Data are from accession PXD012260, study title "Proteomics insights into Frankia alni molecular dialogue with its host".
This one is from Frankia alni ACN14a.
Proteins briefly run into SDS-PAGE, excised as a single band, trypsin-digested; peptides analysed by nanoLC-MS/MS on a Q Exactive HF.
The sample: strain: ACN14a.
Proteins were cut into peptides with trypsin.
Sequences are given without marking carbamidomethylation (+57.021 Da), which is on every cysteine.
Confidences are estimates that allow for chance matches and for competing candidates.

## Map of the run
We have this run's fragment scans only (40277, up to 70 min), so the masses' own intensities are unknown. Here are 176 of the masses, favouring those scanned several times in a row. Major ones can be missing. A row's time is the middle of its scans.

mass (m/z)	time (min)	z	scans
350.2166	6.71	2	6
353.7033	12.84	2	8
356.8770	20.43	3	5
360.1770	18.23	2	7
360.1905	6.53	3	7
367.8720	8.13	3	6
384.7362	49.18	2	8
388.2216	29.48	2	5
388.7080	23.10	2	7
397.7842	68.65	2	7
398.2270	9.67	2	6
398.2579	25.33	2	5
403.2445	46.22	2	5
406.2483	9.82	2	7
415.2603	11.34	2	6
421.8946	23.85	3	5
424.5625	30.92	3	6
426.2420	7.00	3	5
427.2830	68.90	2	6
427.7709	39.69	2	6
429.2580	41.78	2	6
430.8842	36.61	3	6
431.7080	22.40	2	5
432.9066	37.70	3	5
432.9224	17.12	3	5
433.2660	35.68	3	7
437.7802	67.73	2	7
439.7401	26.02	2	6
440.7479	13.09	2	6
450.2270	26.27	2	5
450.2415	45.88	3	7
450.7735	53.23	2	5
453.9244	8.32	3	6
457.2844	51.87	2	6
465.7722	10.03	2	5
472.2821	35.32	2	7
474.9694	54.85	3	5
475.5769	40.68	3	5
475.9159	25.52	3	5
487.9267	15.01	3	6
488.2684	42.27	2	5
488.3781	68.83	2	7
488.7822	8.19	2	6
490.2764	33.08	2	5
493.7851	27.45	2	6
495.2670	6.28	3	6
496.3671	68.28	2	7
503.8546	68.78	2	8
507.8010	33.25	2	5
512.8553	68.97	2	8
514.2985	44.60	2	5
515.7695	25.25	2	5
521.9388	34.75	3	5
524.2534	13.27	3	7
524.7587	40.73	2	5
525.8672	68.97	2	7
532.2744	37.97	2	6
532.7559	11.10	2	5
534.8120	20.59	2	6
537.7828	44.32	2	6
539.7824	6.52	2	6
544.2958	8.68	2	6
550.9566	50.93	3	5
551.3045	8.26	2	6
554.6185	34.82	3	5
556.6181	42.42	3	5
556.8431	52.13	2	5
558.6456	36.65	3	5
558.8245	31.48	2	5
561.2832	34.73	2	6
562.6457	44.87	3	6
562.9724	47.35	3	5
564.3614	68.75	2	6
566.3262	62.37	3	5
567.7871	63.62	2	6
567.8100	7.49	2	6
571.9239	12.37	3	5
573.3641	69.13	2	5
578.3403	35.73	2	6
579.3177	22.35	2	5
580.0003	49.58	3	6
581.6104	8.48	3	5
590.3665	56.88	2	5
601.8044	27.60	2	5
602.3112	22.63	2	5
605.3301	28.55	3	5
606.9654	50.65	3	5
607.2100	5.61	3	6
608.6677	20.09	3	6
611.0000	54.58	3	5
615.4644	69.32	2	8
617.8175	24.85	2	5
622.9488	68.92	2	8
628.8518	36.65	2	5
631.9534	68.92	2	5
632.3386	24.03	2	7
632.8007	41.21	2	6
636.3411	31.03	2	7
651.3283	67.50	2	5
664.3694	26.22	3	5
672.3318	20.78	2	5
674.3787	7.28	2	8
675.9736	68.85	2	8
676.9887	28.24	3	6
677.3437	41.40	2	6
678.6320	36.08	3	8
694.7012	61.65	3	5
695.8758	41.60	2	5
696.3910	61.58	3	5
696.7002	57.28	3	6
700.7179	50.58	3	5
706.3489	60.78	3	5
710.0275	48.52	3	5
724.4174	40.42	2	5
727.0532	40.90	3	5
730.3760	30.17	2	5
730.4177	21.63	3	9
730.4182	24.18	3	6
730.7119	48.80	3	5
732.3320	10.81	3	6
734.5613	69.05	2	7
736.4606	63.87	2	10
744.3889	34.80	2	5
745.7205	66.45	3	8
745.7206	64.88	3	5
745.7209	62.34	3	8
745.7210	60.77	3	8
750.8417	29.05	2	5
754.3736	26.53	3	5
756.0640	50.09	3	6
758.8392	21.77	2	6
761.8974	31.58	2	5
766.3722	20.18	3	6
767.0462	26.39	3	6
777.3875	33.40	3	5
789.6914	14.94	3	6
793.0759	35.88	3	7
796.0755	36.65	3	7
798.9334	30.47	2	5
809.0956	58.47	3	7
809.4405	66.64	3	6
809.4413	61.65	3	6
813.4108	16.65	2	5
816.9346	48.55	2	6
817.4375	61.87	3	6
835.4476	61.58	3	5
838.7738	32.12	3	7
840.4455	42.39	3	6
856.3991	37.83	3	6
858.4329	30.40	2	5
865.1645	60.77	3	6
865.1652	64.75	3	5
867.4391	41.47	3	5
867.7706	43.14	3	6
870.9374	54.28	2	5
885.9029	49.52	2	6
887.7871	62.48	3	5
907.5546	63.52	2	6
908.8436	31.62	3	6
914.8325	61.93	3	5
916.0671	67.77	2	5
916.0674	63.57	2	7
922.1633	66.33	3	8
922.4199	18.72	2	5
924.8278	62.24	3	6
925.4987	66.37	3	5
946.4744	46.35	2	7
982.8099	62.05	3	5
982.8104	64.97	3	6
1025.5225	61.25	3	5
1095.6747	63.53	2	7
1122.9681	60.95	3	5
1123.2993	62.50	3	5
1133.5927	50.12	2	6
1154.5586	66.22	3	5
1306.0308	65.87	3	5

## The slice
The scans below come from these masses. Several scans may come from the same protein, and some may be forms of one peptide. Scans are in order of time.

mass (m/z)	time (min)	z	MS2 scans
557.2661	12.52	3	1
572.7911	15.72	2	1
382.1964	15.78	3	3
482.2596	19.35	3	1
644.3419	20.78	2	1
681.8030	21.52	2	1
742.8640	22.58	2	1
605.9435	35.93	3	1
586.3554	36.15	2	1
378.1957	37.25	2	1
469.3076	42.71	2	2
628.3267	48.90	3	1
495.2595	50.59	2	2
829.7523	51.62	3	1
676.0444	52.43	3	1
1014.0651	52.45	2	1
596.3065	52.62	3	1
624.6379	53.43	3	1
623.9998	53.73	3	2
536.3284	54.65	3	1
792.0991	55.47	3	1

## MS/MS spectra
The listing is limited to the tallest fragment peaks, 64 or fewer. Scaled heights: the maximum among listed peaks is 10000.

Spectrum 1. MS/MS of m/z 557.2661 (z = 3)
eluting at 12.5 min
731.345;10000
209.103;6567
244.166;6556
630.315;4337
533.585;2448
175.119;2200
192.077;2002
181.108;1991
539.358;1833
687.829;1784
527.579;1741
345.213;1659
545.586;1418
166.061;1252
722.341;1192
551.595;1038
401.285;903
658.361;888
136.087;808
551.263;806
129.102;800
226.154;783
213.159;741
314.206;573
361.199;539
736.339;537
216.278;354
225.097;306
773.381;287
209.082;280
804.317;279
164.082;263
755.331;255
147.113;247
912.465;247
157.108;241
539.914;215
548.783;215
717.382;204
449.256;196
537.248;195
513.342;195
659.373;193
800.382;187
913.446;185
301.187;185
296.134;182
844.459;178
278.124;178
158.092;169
Best hit: AHSDGSWRDQQQVR
Conf.: fairly confident
Explained peaks: 175.12: y1 +R, 658.36: y5, 630.32: y10^2, 687.83: y11^2 +D, 731.35: y12^2 +S, 533.59: y13^3 +H, 209.10: b2 +AH, 296.13: b3 +S, 157.11: y1-H2O, 158.09: y1-NH3, 912.47: y7-NH3, 722.34: y12-H2O^2, 278.12: b3-H2O, 181.11: a2, 551.26: parent-H2O^3, 225.10: int(HS), 551.60: parent-H2O^3 13C

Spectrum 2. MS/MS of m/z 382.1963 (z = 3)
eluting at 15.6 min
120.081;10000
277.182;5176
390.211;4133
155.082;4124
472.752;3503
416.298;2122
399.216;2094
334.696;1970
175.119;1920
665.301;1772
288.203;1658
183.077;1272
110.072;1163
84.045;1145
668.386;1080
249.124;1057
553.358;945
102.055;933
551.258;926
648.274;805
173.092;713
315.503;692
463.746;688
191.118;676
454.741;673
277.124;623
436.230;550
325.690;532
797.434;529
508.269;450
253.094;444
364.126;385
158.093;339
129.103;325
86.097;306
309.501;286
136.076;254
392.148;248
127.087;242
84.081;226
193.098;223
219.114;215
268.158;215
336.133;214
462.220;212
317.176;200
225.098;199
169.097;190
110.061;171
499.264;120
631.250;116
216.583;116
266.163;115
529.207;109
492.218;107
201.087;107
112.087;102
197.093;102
Best hit: EAFEDHKLR
Conf.: confident
Explained peaks: 175.12: y1 +R, 288.20: y2 +L, 416.30: y3 +K, 553.36: y4 +H, 277.18: y4^2, 668.39: y5 +D, 334.70: y5^2, 797.43: y6 +E, 399.22: y6^2, 472.75: y7^2 +F, 315.50: y7^3, 508.27: y8^2 +A, 201.09: b2 +EA, 158.09: y1-NH3, 325.69: y5-H2O^2, 390.21: y6-H2O^2, 463.75: y7-H2O^2, 499.26: y8-H2O^2, 183.08: b2-H2O, 102.06: a1, 173.09: a2, 191.12: int(AF-CO), 219.11: int(AF), 225.10: int(DH-CO), 253.09: int(DH), 266.16: int(HK), 392.15: int(FED), 529.21: int(FEDH), 84.05: imm E-H2O, 84.08: imm K-NH3, 86.10: imm L/I, 110.07: imm H, 112.09: imm R-NH3, 120.08: imm F

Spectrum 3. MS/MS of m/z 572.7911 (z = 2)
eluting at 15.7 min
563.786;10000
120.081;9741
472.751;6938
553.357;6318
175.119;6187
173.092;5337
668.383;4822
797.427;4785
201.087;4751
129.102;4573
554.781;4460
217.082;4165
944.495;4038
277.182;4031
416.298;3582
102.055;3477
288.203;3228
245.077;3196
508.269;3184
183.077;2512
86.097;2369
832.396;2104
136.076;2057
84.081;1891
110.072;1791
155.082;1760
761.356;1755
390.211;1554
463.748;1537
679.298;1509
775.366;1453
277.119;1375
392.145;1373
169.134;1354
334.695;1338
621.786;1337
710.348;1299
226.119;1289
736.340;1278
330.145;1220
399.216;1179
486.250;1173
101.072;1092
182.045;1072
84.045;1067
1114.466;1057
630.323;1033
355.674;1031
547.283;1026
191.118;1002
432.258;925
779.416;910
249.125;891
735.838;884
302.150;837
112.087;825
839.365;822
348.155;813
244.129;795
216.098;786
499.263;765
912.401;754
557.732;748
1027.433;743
The same neutral mass as scan 2, in a different charge state and at about the same time. The peaks in common include that scan's y4, y4^2, y5, y5^2, y6, y6^2, y7^2 and y8^2.
Best hit: EAFEDHKLR
Conf.: confident
Explained peaks: 175.12: y1 +R, 288.20: y2 +L, 416.30: y3 +K, 553.36: y4 +H, 277.18: y4^2, 668.38: y5 +D, 334.70: y5^2, 797.43: y6 +E, 399.22: y6^2, 944.50: y7 +F, 472.75: y7^2, 508.27: y8^2 +A, 201.09: b2 +EA, 348.16: b3 +F, 779.42: y6-H2O, 390.21: y6-H2O^2, 463.75: y7-H2O^2, 499.26: y8-H2O^2, 183.08: b2-H2O, 330.15: b3-H2O, 839.37: b7-H2O, 102.06: a1, 173.09: a2, 563.79: parent-H2O^2, 217.08: int(ED-CO), 245.08: int(ED), 249.13: int(FE-CO), 277.12: int(FE), 392.15: int(FED), 84.05: imm E-H2O, 84.08: imm K-NH3, 86.10: imm L/I, 110.07: imm H, 112.09: imm R-NH3, 120.08: imm F

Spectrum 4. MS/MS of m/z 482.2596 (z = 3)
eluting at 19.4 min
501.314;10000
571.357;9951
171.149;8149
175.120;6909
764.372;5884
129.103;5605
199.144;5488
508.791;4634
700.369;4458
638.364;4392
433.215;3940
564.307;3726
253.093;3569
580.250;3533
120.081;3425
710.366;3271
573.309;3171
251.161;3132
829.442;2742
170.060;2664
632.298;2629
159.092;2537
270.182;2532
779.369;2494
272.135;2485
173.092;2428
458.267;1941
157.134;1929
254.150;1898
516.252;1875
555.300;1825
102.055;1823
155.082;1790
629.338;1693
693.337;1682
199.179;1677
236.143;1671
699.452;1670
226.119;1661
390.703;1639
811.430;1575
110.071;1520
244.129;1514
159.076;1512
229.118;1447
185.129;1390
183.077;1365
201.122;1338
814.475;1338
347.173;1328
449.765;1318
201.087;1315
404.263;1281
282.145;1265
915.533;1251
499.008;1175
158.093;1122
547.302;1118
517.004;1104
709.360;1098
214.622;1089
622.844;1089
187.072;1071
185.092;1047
Best hit: EAVETTDKPTVVR
Conf.: confident
Explained peaks: 175.12: y1 +R, 571.36: y5, 699.45: y6 +K, 814.48: y7 +D, 915.53: y8 +T, 458.27: y8^2, 508.79: y9^2 +T, 573.31: y10^2 +E, 622.84: y11^2 +V, 201.09: b2 +EA, 158.09: y1-NH3, 564.31: y10-H2O^2, 183.08: b2-H2O, 282.15: b3-H2O, 102.06: a1, 173.09: a2

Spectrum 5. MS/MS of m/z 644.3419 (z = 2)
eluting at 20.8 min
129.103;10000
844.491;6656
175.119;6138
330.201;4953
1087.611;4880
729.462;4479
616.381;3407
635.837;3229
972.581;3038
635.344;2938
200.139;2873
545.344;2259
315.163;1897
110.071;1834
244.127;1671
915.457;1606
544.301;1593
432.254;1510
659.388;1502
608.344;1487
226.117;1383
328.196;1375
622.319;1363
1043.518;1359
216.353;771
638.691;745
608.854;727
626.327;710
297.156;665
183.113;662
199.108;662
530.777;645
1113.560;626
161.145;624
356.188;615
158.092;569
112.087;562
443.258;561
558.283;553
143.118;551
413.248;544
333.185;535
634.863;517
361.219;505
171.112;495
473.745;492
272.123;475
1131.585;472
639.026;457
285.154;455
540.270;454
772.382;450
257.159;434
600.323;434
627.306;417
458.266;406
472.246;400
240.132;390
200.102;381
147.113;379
Best hit: GGIGAASDGRLTGR
Conf.: fairly confident
Explained peaks: 175.12: y1 +R, 333.19: y3 +TG, 659.39: y6 +GRL, 530.78: y11^2, 285.15: b4, 356.19: b5 +A, 1113.56: b13, 158.09: y1-NH3, 915.46: y9-NH3, 1043.52: y11-NH3, 200.14: a3, 257.16: a4, 328.20: a5, 635.34: parent-H2O^2, 635.84: parent-NH3^2, 200.10: int(GAA), 112.09: imm R-NH3
Looks chimeric with: AKDKDLALASVR (2+, m/z 643.88): 315.16: b3, 361.22: y3, 432.25: y4, 443.26: b4, 558.28: b5, 729.46: y7, 972.58: y9, 1087.61: y10

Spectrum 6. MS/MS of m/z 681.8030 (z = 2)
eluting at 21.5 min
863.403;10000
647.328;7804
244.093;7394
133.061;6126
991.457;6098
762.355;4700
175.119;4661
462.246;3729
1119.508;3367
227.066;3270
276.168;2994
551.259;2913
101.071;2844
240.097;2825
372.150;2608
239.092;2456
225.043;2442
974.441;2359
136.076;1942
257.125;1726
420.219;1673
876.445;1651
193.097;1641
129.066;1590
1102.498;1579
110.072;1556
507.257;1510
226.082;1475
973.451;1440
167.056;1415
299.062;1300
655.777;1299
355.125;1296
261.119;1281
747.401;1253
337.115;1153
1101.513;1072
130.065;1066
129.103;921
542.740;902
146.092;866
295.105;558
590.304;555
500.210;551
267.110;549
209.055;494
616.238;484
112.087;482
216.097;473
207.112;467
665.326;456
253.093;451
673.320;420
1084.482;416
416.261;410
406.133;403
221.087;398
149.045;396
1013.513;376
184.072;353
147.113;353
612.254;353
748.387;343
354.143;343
Best hit: DQQQTDGQWTR
Conf.: confident
Explained peaks: 175.12: y1 +R, 276.17: y2 +T, 462.25: y3 +W, 590.30: y4 +Q, 647.33: y5 +G, 762.36: y6 +D, 863.40: y7 +T, 991.46: y8 +Q, 1119.51: y9 +Q, 244.09: b2 +DQ, 372.15: b3 +Q, 500.21: b4 +Q, 973.45: y8-H2O, 974.44: y8-NH3, 1101.51: y9-H2O, 1102.50: y9-NH3, 551.26: y9-H2O^2, 226.08: b2-H2O, 227.07: b2-NH3, 354.14: b3-H2O, 355.13: b3-NH3, 216.10: a2, 257.13: int(QQ), 101.07: imm Q, 112.09: imm R-NH3

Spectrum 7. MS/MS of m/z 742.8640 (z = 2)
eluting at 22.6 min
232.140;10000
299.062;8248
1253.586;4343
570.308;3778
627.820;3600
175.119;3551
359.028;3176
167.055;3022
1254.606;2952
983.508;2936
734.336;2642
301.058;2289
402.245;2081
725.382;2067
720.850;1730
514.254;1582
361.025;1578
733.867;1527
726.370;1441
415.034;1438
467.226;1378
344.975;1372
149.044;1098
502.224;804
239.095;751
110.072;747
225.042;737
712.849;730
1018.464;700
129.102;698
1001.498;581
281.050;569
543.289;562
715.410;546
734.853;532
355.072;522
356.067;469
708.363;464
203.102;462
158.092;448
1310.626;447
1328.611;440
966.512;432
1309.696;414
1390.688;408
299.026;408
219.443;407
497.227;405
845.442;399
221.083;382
Best hit: TEDRPALAFHDGR
Conf.: leaning
Explained peaks: 175.12: y1 +R, 232.14: y2 +G, 983.51: y9, 570.31: y10^2 +R, 627.82: y11^2 +D, 502.22: b4, 1001.50: b9, 1253.59: b11 +HD, 1310.63: b12 +G, 158.09: y1-NH3, 203.10: a2, 733.87: parent-H2O^2, 110.07: imm H

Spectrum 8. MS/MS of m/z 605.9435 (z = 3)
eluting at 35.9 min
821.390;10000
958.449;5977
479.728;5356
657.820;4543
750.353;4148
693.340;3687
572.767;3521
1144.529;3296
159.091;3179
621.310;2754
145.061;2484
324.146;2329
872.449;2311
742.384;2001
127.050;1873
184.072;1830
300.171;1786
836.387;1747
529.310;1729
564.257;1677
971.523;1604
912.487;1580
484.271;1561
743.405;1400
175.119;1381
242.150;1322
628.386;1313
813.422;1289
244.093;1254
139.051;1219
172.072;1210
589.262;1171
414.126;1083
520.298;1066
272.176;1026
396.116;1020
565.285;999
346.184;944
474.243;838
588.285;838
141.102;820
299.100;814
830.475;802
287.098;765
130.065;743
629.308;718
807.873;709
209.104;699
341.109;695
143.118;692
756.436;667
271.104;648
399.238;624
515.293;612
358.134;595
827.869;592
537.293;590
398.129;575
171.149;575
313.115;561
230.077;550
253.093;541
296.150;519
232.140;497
Best hit: GSGNDAGIWHAEFQNGR
Conf.: confident
Explained peaks: 175.12: y1 +R, 232.14: y2 +G, 346.18: y3 +N, 474.24: y4 +Q, 621.31: y5 +F, 750.35: y6 +E, 821.39: y7 +A, 958.45: y8 +H, 479.73: y8^2, 1144.53: y9 +W, 572.77: y9^2, 629.31: y10^2 +I, 657.82: y11^2 +G, 693.34: y12^2 +A, 807.87: y14^2 +ND, 836.39: y15^2 +G, 145.06: b2 +GS, 564.26: y9-NH3^2, 827.87: y15-NH3^2, 127.05: b2-H2O, 184.07: b3-H2O, 299.10: b4-NH3, 414.13: b5-NH3, 172.07: int(GN), 209.10: int(HA), 230.08: int(ND), 244.09: int(DAG), 272.18: int(IW-CO), 287.10: int(GND), 296.15: int(WH-CO), 300.17: int(IW), 324.15: int(WH), 358.13: int(GNDA), 159.09: imm W
Looks chimeric with: AAVVEDVPGVTR (2+, m/z 606.83): 242.15: b3, 529.31: y5, 743.41: y7, 872.45: y8, 971.52: y9

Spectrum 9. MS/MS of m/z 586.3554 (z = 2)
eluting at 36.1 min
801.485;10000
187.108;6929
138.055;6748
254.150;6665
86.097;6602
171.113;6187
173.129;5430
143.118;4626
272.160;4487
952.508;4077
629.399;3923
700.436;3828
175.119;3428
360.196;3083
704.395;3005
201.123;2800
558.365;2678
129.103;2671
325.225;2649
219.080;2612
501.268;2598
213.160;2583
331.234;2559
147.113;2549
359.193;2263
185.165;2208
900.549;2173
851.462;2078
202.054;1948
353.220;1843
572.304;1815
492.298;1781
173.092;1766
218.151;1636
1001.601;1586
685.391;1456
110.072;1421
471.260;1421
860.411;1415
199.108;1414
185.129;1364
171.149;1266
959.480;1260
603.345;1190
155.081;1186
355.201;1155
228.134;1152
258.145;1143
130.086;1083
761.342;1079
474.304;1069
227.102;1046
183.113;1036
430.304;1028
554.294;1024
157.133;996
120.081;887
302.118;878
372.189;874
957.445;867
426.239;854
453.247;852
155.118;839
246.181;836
Best hit: VATVTAAGAVLAK
Conf.: confident
Explained peaks: 147.11: y1 +K, 218.15: y2 +A, 331.23: y3 +L, 430.30: y4 +V, 558.37: y6 +GA, 629.40: y7 +A, 700.44: y8 +A, 801.49: y9 +T, 900.55: y10 +V, 1001.60: y11 +T, 171.11: b2 +VA, 272.16: b3 +T, 129.10: y1-H2O, 130.09: y1-NH3, 201.12: y2-NH3, 492.30: y11-H2O^2, 254.15: b3-H2O, 353.22: b4-H2O, 143.12: a2, 155.08: int(AT-H2O), 157.13: int(LA-CO), 173.09: int(AT), 185.13: int(LA), 185.17: int(VL-CO), 213.16: int(VL), 228.13: int(GAV), 86.10: imm L/I

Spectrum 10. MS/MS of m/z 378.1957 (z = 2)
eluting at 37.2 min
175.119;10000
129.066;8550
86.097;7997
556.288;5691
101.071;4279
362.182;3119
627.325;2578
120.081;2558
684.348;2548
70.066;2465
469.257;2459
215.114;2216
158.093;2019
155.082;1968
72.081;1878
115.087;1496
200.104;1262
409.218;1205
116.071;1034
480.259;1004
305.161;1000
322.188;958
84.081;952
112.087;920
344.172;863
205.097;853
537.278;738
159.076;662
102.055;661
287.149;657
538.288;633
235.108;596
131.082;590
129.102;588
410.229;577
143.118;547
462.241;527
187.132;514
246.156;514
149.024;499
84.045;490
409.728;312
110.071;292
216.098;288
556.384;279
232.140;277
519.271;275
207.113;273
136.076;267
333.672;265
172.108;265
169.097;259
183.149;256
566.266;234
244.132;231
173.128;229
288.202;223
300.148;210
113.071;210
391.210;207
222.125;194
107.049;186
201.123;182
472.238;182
Best hit: AGAAFYR
Conf.: leaning
Other contenders: AGAAYFR (doubtful)
Two adjacent residues could be the other way round.
Explained peaks for the first candidate: 175.12: y1 +R, 556.29: y4 +AFY, 627.33: y5 +A, 684.35: y6 +G, 129.07: b2 +AG, 200.10: b3 +A, 158.09: y1-NH3, 101.07: a2, 172.11: a3, 112.09: imm R-NH3, 120.08: imm F, 136.08: imm Y

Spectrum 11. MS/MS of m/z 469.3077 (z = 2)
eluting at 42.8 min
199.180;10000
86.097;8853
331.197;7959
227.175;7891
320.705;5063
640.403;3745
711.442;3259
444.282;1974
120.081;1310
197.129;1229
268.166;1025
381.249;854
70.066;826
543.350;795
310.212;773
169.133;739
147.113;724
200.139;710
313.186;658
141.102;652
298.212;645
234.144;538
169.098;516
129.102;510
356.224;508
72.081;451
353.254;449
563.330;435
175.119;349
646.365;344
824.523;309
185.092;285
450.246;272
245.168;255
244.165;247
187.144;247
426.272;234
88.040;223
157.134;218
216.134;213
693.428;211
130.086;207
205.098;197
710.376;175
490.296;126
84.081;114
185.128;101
Best hit: LLAPVLPSK
Conf.: confident
Explained peaks: 147.11: y1 +K, 234.14: y2 +S, 331.20: y3 +P, 444.28: y4 +L, 543.35: y5 +V, 640.40: y6 +P, 320.71: y6^2, 711.44: y7 +A, 356.22: y7^2, 824.52: y8 +L, 227.18: b2 +LL, 298.21: b3 +A, 129.10: y1-H2O, 130.09: y1-NH3, 216.13: y2-H2O, 313.19: y3-H2O, 426.27: y4-H2O, 693.43: y7-H2O, 199.18: a2, 141.10: int(AP-CO), 157.13: int(LA-CO), 169.10: int(AP), 169.13: int(PV-CO), 185.09: int(PS), 185.13: int(LA), 197.13: int(PV), 268.17: int(APV), 310.21: int(PVL), 381.25: int(LAPV), 70.07: imm P, 72.08: imm V, 84.08: imm K-NH3, 86.10: imm L/I

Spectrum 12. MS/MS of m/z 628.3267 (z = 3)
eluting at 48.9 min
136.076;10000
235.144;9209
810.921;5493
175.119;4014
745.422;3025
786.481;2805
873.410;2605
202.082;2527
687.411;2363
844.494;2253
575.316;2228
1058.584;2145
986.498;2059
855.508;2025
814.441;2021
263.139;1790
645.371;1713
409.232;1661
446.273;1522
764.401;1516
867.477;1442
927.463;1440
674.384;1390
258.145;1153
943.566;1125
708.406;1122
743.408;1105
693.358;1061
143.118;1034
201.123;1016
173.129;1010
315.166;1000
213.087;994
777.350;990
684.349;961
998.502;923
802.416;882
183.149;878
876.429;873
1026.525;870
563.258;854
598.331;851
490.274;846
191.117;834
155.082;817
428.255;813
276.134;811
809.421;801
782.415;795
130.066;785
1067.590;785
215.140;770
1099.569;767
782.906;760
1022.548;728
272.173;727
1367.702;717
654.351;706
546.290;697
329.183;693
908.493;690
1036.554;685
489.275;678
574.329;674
Best hit: YVGPVDGHDVVAVESALR
Conf.: confident
Explained peaks: 175.12: y1 +R, 446.27: y4 +SAL, 575.32: y5 +E, 674.38: y6 +V, 745.42: y7 +A, 844.49: y8 +V, 943.57: y9 +V, 1058.58: y10 +D, 598.33: y11^2 +H, 1367.70: y13 +DG, 684.35: y13^2, 782.42: y15^2 +PV, 810.92: y16^2 +G, 263.14: b2 +YV, 329.18: y6-NH3^2, 802.42: y16-NH3^2, 235.14: a2, 155.08: int(GP), 136.08: imm Y
Looks chimeric with: RVTDVTAAPDPLAALSQR (3+, m/z 627.68): 574.33: y5, 645.37: y6, 743.41: b7, 814.44: b8, 855.51: y8, 1026.53: b10, 1067.59: y10

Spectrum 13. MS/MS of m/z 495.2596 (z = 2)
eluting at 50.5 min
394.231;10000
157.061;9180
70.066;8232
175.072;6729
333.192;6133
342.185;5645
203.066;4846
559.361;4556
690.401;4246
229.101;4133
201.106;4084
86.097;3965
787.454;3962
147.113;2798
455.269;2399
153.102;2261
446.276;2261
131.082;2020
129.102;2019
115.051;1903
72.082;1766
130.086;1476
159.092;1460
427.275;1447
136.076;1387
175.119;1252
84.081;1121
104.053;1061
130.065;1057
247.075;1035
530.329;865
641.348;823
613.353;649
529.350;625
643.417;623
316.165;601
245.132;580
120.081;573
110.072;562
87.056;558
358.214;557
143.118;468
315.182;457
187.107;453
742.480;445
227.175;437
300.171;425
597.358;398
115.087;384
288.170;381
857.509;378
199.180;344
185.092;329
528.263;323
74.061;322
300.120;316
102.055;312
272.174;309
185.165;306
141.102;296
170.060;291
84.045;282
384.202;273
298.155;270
Best hit: SDPMLIWK
Conf.: confident
Explained peaks: 147.11: y1 +K, 333.19: y2 +W, 446.28: y3 +I, 559.36: y4 +L, 690.40: y5 +M, 787.45: y6 +P, 394.23: y6^2, 203.07: b2 +SD, 300.12: b3 +P, 129.10: y1-H2O, 130.09: y1-NH3, 315.18: y2-H2O, 316.17: y2-NH3, 175.07: a2, 199.18: int(LI-CO), 201.11: int(PM-CO), 227.18: int(LI), 229.10: int(PM), 245.13: int(ML), 272.17: int(IW-CO), 300.17: int(IW), 342.19: int(PML), 358.21: int(MLI), 455.27: int(PMLI), 641.35: int(PMLIW), 70.07: imm P, 84.08: imm K-NH3, 86.10: imm L/I, 104.05: imm M, 159.09: imm W

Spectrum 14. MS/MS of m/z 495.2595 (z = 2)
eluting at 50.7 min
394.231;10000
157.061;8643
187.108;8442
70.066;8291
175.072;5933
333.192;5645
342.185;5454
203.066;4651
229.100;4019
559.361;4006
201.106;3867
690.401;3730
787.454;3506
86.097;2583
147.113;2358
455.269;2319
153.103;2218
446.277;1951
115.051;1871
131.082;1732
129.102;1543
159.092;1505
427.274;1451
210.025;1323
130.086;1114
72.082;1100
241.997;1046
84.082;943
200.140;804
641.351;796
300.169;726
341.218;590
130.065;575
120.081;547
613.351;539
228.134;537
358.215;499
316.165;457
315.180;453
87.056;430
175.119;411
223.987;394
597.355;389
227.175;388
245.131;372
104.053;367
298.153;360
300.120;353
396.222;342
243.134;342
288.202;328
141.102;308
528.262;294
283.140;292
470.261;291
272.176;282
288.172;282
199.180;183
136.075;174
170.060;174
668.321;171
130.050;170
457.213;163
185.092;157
Same precursor as scan 13 and at about the same time. The peaks in common include that scan's b3, y1, y2, y3, y4, y5, y6 and y6^2.
Best hit: SDPMLIWK
Conf.: confident
Explained peaks: 147.11: y1 +K, 333.19: y2 +W, 446.28: y3 +I, 559.36: y4 +L, 690.40: y5 +M, 787.45: y6 +P, 394.23: y6^2, 203.07: b2 +SD, 300.12: b3 +P, 129.10: y1-H2O, 130.09: y1-NH3, 315.18: y2-H2O, 316.17: y2-NH3, 175.07: a2, 199.18: int(LI-CO), 201.11: int(PM-CO), 227.18: int(LI), 229.10: int(PM), 245.13: int(ML), 272.18: int(IW-CO), 300.17: int(IW), 342.19: int(PML), 358.22: int(MLI), 455.27: int(PMLI), 457.21: int(DPML), 641.35: int(PMLIW), 70.07: imm P, 84.08: imm K-NH3, 86.10: imm L/I, 104.05: imm M, 159.09: imm W

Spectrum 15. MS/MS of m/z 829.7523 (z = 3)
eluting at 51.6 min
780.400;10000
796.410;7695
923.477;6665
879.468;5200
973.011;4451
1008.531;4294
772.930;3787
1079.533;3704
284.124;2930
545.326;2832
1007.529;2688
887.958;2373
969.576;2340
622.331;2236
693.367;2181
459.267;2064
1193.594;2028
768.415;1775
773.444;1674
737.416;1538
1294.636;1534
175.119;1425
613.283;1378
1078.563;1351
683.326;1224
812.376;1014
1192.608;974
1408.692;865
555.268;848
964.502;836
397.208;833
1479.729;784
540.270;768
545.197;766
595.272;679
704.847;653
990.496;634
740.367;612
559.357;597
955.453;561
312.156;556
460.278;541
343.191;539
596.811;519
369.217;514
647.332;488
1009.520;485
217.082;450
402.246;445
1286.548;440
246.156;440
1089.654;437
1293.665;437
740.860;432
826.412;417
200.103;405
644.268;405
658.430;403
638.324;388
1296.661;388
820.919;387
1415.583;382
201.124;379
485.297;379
Best hit: no confident match
Seems to contain ions of: YYRETIEESDETPVDVVATLR (3+, m/z 829.07): 175.12: y1, 559.36: y5, 826.41: b6, 955.45: b7, 969.58: y9, 1286.55: b10

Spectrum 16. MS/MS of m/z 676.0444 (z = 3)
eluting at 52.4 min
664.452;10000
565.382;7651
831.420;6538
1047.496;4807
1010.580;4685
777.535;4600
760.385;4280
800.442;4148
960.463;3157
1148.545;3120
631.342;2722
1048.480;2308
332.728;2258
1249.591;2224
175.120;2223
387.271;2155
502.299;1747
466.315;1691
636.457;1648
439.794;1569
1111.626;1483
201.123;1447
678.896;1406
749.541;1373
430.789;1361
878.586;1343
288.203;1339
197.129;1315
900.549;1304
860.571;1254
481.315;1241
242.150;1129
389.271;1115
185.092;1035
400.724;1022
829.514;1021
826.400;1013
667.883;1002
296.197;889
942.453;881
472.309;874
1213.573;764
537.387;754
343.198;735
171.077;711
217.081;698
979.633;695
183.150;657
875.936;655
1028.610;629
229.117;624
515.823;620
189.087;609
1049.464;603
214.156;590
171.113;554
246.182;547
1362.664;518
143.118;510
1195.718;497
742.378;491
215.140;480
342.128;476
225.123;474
Best hit: RIPVVVLTTSEAEEDVLR
Conf.: confident
Explained peaks: 175.12: y1 +R, 288.20: y2 +L, 387.27: y3 +V, 502.30: y4 +D, 631.34: y5 +E, 760.39: y6 +E, 831.42: y7 +A, 960.46: y8 +E, 1047.50: y9 +S, 1148.55: y10 +T, 1249.59: y11 +T, 1362.66: y12 +L, 466.32: b4, 565.38: b5 +V, 664.45: b6 +V, 332.73: b6^2, 777.54: b7 +L, 389.27: b7^2, 878.59: b8 +T, 439.79: b8^2, 979.63: b9 +T, 742.38: y6-H2O, 942.45: y8-H2O, 860.57: b8-H2O, 430.79: b8-H2O^2, 481.32: b9-H2O^2, 537.39: a5, 636.46: a6, 749.54: a7, 171.08: int(TS-H2O), 189.09: int(TS), 197.13: int(PV), 215.14: int(LT), 217.08: int(SE), 296.20: int(PVV)

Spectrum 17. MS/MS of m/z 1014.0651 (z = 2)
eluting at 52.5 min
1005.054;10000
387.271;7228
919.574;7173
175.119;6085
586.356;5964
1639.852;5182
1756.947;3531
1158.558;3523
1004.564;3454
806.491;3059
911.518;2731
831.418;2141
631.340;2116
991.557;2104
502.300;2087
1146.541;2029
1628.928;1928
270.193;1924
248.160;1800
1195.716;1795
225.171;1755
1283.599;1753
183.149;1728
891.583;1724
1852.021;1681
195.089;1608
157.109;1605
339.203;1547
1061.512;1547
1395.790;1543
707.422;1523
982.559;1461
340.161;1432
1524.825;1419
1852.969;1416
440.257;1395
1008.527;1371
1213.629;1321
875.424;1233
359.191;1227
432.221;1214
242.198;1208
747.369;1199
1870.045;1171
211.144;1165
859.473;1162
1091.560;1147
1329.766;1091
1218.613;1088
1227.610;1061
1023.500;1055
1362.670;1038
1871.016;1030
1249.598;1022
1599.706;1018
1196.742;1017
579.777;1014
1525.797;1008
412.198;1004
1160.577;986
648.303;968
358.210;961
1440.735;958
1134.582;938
Best hit: RIPVVVLTTSEAEEDVLR selected as M+1
Conf.: confident
Explained peaks: 175.12: y1 +R, 387.27: y3 +VL, 502.30: y4 +D, 631.34: y5 +E, 831.42: y7 +AE, 1249.60: y11, 1362.67: y12 +L, 1756.95: y16, 1870.05: y17 +I, 270.19: b2 +RI, 1195.72: b11, 1395.79: b13 +AE, 1524.83: b14 +E, 1639.85: b15 +D, 1852.02: b17 +VL, 157.11: y1-H2O, 1852.97: y17-NH3, 242.20: a2, 1004.56: parent-H2O^2, 1005.05: parent-NH3^2, 183.15: int(IP-CO), 211.14: int(IP)

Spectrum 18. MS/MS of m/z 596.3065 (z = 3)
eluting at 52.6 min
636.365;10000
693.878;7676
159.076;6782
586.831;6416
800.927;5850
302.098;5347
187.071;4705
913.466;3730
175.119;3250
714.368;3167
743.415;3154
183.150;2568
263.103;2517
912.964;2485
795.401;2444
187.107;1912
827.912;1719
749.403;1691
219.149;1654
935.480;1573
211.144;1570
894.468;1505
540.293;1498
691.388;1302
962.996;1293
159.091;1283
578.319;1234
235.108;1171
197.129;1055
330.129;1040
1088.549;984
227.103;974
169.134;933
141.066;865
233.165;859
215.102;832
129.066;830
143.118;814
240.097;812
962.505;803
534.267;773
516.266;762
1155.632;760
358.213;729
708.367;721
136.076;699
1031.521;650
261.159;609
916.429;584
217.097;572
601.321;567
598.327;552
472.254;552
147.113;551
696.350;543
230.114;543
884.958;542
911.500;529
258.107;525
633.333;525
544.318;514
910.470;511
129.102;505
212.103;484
Best hit: DADVDVPLRDFGIAQR
Conf.: confident
Explained peaks: 175.12: y1 +R, 544.32: y5, 691.39: y6 +F, 586.83: y10^2, 636.37: y11^2 +V, 693.88: y12^2 +D, 743.42: y13^2 +V, 800.93: y14^2 +D, 187.07: b2 +DA, 302.10: b3 +D, 1155.63: y10-NH3, 578.32: y10-NH3^2, 159.08: a2, 169.13: int(VP-CO), 183.15: int(PL-CO), 187.11: int(DV-CO), 197.13: int(VP), 211.14: int(PL), 215.10: int(DV), 235.11: int(DF-CO), 263.10: int(DF), 330.13: int(DVD)

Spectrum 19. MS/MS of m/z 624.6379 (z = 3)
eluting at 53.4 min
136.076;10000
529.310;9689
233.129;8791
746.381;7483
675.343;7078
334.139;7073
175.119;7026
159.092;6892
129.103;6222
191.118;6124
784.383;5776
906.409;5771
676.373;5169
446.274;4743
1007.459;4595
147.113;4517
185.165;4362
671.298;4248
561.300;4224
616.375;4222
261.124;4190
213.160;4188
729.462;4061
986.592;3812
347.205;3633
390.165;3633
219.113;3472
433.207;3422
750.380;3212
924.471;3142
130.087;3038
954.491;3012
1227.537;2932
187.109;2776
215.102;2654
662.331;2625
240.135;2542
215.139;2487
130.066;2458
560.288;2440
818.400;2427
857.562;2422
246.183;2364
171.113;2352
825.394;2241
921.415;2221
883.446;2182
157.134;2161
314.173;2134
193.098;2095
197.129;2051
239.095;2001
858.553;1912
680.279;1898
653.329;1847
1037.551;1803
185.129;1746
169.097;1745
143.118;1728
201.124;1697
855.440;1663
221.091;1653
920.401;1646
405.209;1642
Best hit: AFDVVLGYTCANDVTAR
Conf.: confident
Explained peaks: 175.12: y1 +R, 347.21: y3 +TA, 446.27: y4 +V, 561.30: y5 +D, 675.34: y6 +N, 746.38: y7 +A, 906.41: y8 +C, 1007.46: y9 +T, 1227.54: y11 +GY, 219.11: b2 +AF, 334.14: b3 +D, 433.21: b4 +V, 818.40: y15-H2O^2, 191.12: a2, 314.17: int(DVV), 136.08: imm Y

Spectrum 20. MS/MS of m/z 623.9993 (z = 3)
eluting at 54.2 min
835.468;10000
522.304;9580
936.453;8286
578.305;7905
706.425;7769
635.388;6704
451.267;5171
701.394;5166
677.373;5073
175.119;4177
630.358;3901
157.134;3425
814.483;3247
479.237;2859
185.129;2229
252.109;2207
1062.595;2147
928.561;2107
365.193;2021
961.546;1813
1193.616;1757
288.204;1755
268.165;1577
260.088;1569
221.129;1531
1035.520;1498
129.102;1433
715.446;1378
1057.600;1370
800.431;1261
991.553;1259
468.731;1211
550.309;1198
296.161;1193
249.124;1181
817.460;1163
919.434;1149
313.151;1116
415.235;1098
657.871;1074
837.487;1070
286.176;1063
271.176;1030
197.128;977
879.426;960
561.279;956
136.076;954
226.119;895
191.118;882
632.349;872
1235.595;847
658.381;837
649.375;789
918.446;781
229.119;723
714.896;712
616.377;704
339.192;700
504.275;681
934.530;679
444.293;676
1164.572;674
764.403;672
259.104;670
Best hit: NHLNVVSDGVEALAYLR
Conf.: confident
Explained peaks: 175.12: y1 +R, 288.20: y2 +L, 451.27: y3 +Y, 522.30: y4 +A, 635.39: y5 +L, 706.43: y6 +A, 835.47: y7 +E, 934.53: y8 +V, 991.55: y9 +G, 1193.62: y11 +SD, 252.11: b2 +NH, 365.19: b3 +L, 479.24: b4 +N, 578.31: b5 +V, 677.37: b6 +V, 339.19: b6^2, 764.40: b7 +S, 879.43: b8 +D, 936.45: b9 +G, 468.73: b9^2, 1035.52: b10 +V, 1164.57: b11 +E, 1235.60: b12 +A, 271.18: y2-NH3, 817.46: y7-H2O, 561.28: b5-NH3, 918.45: b9-H2O, 919.43: b9-NH3, 550.31: a5, 649.38: a6, 229.12: int(VE), 260.09: int(SDG), 136.08: imm Y
Looks chimeric with: AITFLAGEVGIR (2+, m/z 623.86): 185.13: b2, 286.18: b3, 444.29: y4, 630.36: y6, 701.39: y7, 814.48: y8, 961.55: y9, 1062.60: y10

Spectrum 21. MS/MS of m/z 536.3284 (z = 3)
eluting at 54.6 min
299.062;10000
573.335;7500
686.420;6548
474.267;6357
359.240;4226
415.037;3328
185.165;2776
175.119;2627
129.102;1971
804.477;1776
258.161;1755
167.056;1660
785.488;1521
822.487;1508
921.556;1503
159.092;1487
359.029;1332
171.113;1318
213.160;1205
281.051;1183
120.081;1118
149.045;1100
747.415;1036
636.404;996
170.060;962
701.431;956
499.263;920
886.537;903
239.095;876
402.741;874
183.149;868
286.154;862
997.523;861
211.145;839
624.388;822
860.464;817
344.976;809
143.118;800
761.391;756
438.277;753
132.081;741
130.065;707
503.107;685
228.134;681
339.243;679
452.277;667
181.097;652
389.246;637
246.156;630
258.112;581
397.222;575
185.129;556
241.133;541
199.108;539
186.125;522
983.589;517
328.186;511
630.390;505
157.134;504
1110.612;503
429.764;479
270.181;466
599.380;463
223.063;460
Best hit: WVKPLPTVLVDLAR
Conf.: confident
Explained peaks: 175.12: y1 +R, 246.16: y2 +A, 359.24: y3 +L, 474.27: y4 +D, 573.34: y5 +V, 686.42: y6 +L, 785.49: y7 +V, 886.54: y8 +T, 983.59: y9 +P, 286.15: b2 +WV, 624.39: b5 +KPL, 822.49: b7 +PT, 921.56: b8 +V, 397.22: b3-NH3, 804.48: b7-H2O, 402.74: b7-H2O^2, 452.28: b8-H2O^2, 258.16: a2, 157.13: int(LA-CO), 181.10: int(PT-H2O), 183.15: int(PL-CO), 185.13: int(LA), 185.17: int(VL-CO), 199.11: int(PT), 211.15: int(PL), 213.16: int(VL), 328.19: int(LVD), 159.09: imm W
Looks chimeric with: LGGLGVLHVEGLWTR (3+, m/z 536.31): 171.11: b2, 228.13: b3, 761.39: y6, 860.46: y7, 997.52: y8, 1110.61: y9

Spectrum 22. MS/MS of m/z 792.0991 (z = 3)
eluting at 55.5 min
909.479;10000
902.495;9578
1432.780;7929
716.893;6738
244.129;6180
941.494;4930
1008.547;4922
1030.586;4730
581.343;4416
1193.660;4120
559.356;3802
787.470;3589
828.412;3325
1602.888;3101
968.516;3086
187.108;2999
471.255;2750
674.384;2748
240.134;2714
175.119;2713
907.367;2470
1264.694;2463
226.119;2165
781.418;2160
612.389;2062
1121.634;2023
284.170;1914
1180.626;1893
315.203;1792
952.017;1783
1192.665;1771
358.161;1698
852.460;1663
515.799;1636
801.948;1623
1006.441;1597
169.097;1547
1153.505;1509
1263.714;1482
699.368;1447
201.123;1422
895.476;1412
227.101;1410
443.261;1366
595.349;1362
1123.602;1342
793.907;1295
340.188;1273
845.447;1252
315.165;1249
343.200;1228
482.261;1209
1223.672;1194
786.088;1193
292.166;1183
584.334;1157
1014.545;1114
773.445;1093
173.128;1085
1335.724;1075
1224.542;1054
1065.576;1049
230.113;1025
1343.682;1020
Best hit: SVGVSLTQPELAALVGAAEPTVHK
Conf.: fairly confident
Explained peaks: 284.17: y2 +HK, 581.34: y5 +PTV, 781.42: y7 +AE, 852.46: y8 +A, 909.48: y9 +G, 1008.55: y10 +V, 1121.63: y11 +L, 1192.67: y12 +A, 1263.71: y13 +A, 1602.89: y16 +PEL, 801.95: y16^2, 187.11: b2 +SV, 244.13: b3 +G, 343.20: b4 +V, 169.10: b2-H2O, 226.12: b3-H2O, 315.20: a4, 340.19: int(PEL), 482.26: int(PELAA), 595.35: int(PELAAL)
Looks chimeric with: KDAGVLDEIPAAYKDIDTVLAR (3+, m/z 791.76): 175.12: y1, 315.17: b3, 471.26: b5, 559.36: y5, 674.38: y6, 699.37: b7, 787.47: y7, 828.41: b8, 902.50: y8, 941.49: b9, 1030.59: y9, 1180.63: b12, 1193.66: y10, 1264.69: y11, 1335.72: y12, 1343.68: b13, 1432.78: y13

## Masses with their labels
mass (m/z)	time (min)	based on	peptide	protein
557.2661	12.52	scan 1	AHSDGSWRDQQQVR	Uncharacterized protein (Q0RN65)
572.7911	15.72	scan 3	EAFEDHKLR	Transcriptional regulatory protein (Q0RSX7)
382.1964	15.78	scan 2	EAFEDHKLR	Transcriptional regulatory protein (Q0RSX7)
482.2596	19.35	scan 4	EAVETTDKPTVVR	dxs
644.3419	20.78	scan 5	GGIGAASDGRLTGR	Uncharacterized protein (Q0RN65)
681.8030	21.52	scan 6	DQQQTDGQWTR	2-hydroxyhepta-2,4-diene-1,7-dioate isomerase (Q0RDK1)
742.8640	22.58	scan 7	TEDRPALAFHDGR (uncertain)	Uncharacterized protein (Q0RN65), if the peptide is right
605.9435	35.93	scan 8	GSGNDAGIWHAEFQNGR	Uncharacterized protein (Q0RN65)
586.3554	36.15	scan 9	VATVTAAGAVLAK	Transcriptional regulator with cyclic nucleotide-binding domain (CrP/Fnr-family) (Q0RPV9)
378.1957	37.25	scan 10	AGAAFYR (uncertain)	dxs, if the peptide is right
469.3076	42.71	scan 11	LLAPVLPSK	2-hydroxyhepta-2,4-diene-1,7-dioate isomerase (Q0RDK1)
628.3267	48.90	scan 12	YVGPVDGHDVVAVESALR	dxs
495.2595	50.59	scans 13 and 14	SDPMLIWK	Uncharacterized protein (Q0RN65)
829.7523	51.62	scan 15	unlabelled	-
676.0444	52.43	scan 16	RIPVVVLTTSEAEEDVLR	Transcriptional regulatory protein (Q0RSX7)
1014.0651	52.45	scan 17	RIPVVVLTTSEAEEDVLR selected as M+1	Transcriptional regulatory protein (Q0RSX7)
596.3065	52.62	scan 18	DADVDVPLRDFGIAQR	dxs
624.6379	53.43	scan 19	AFDVVLGYTCANDVTAR	2-hydroxyhepta-2,4-diene-1,7-dioate isomerase (Q0RDK1)
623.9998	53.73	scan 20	NHLNVVSDGVEALAYLR	Transcriptional regulatory protein (Q0RSX7)
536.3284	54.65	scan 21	WVKPLPTVLVDLAR	dxs
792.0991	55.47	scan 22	SVGVSLTQPELAALVGAAEPTVHK	Transcriptional regulator with cyclic nucleotide-binding domain (CrP/Fnr-family) (Q0RPV9)

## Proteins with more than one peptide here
- Scans 1, 5, 8, 13 and 14: 4 peptides of Uncharacterized protein (FRAAL2378, Q0RN65). These scans cover residues 2-9, 22-35, 42-55 and 198-214 of its 285 residues. Scan 7 may belong here too.
- Scans 2, 3, 16, 17 and 20: 3 peptides of Transcriptional regulatory protein (FRAAL0653, Q0RSX7). These scans cover residues 25-50 and 90-107 of its 146 residues.
- Scans 4, 12, 18 and 21: 4 peptides of 1-deoxy-D-xylulose-5-phosphate synthase (dxs, Q0RNZ8). These scans cover residues 310-327, 523-535, 602-615 and 642-657 of its 719 residues. Scan 10 may belong here too.
- Scans 6, 11 and 19: 3 peptides of 2-hydroxyhepta-2,4-diene-1,7-dioate isomerase (FRAAL5836, Q0RDK1). These scans cover residues 53-61 and 133-160 of its 259 residues.
- Scans 9 and 22: 2 peptides of Transcriptional regulator with cyclic nucleotide-binding domain (CrP/Fnr-family) (FRAAL1768, Q0RPV9). These scans cover residues 88-100 and 169-192 of its 224 residues.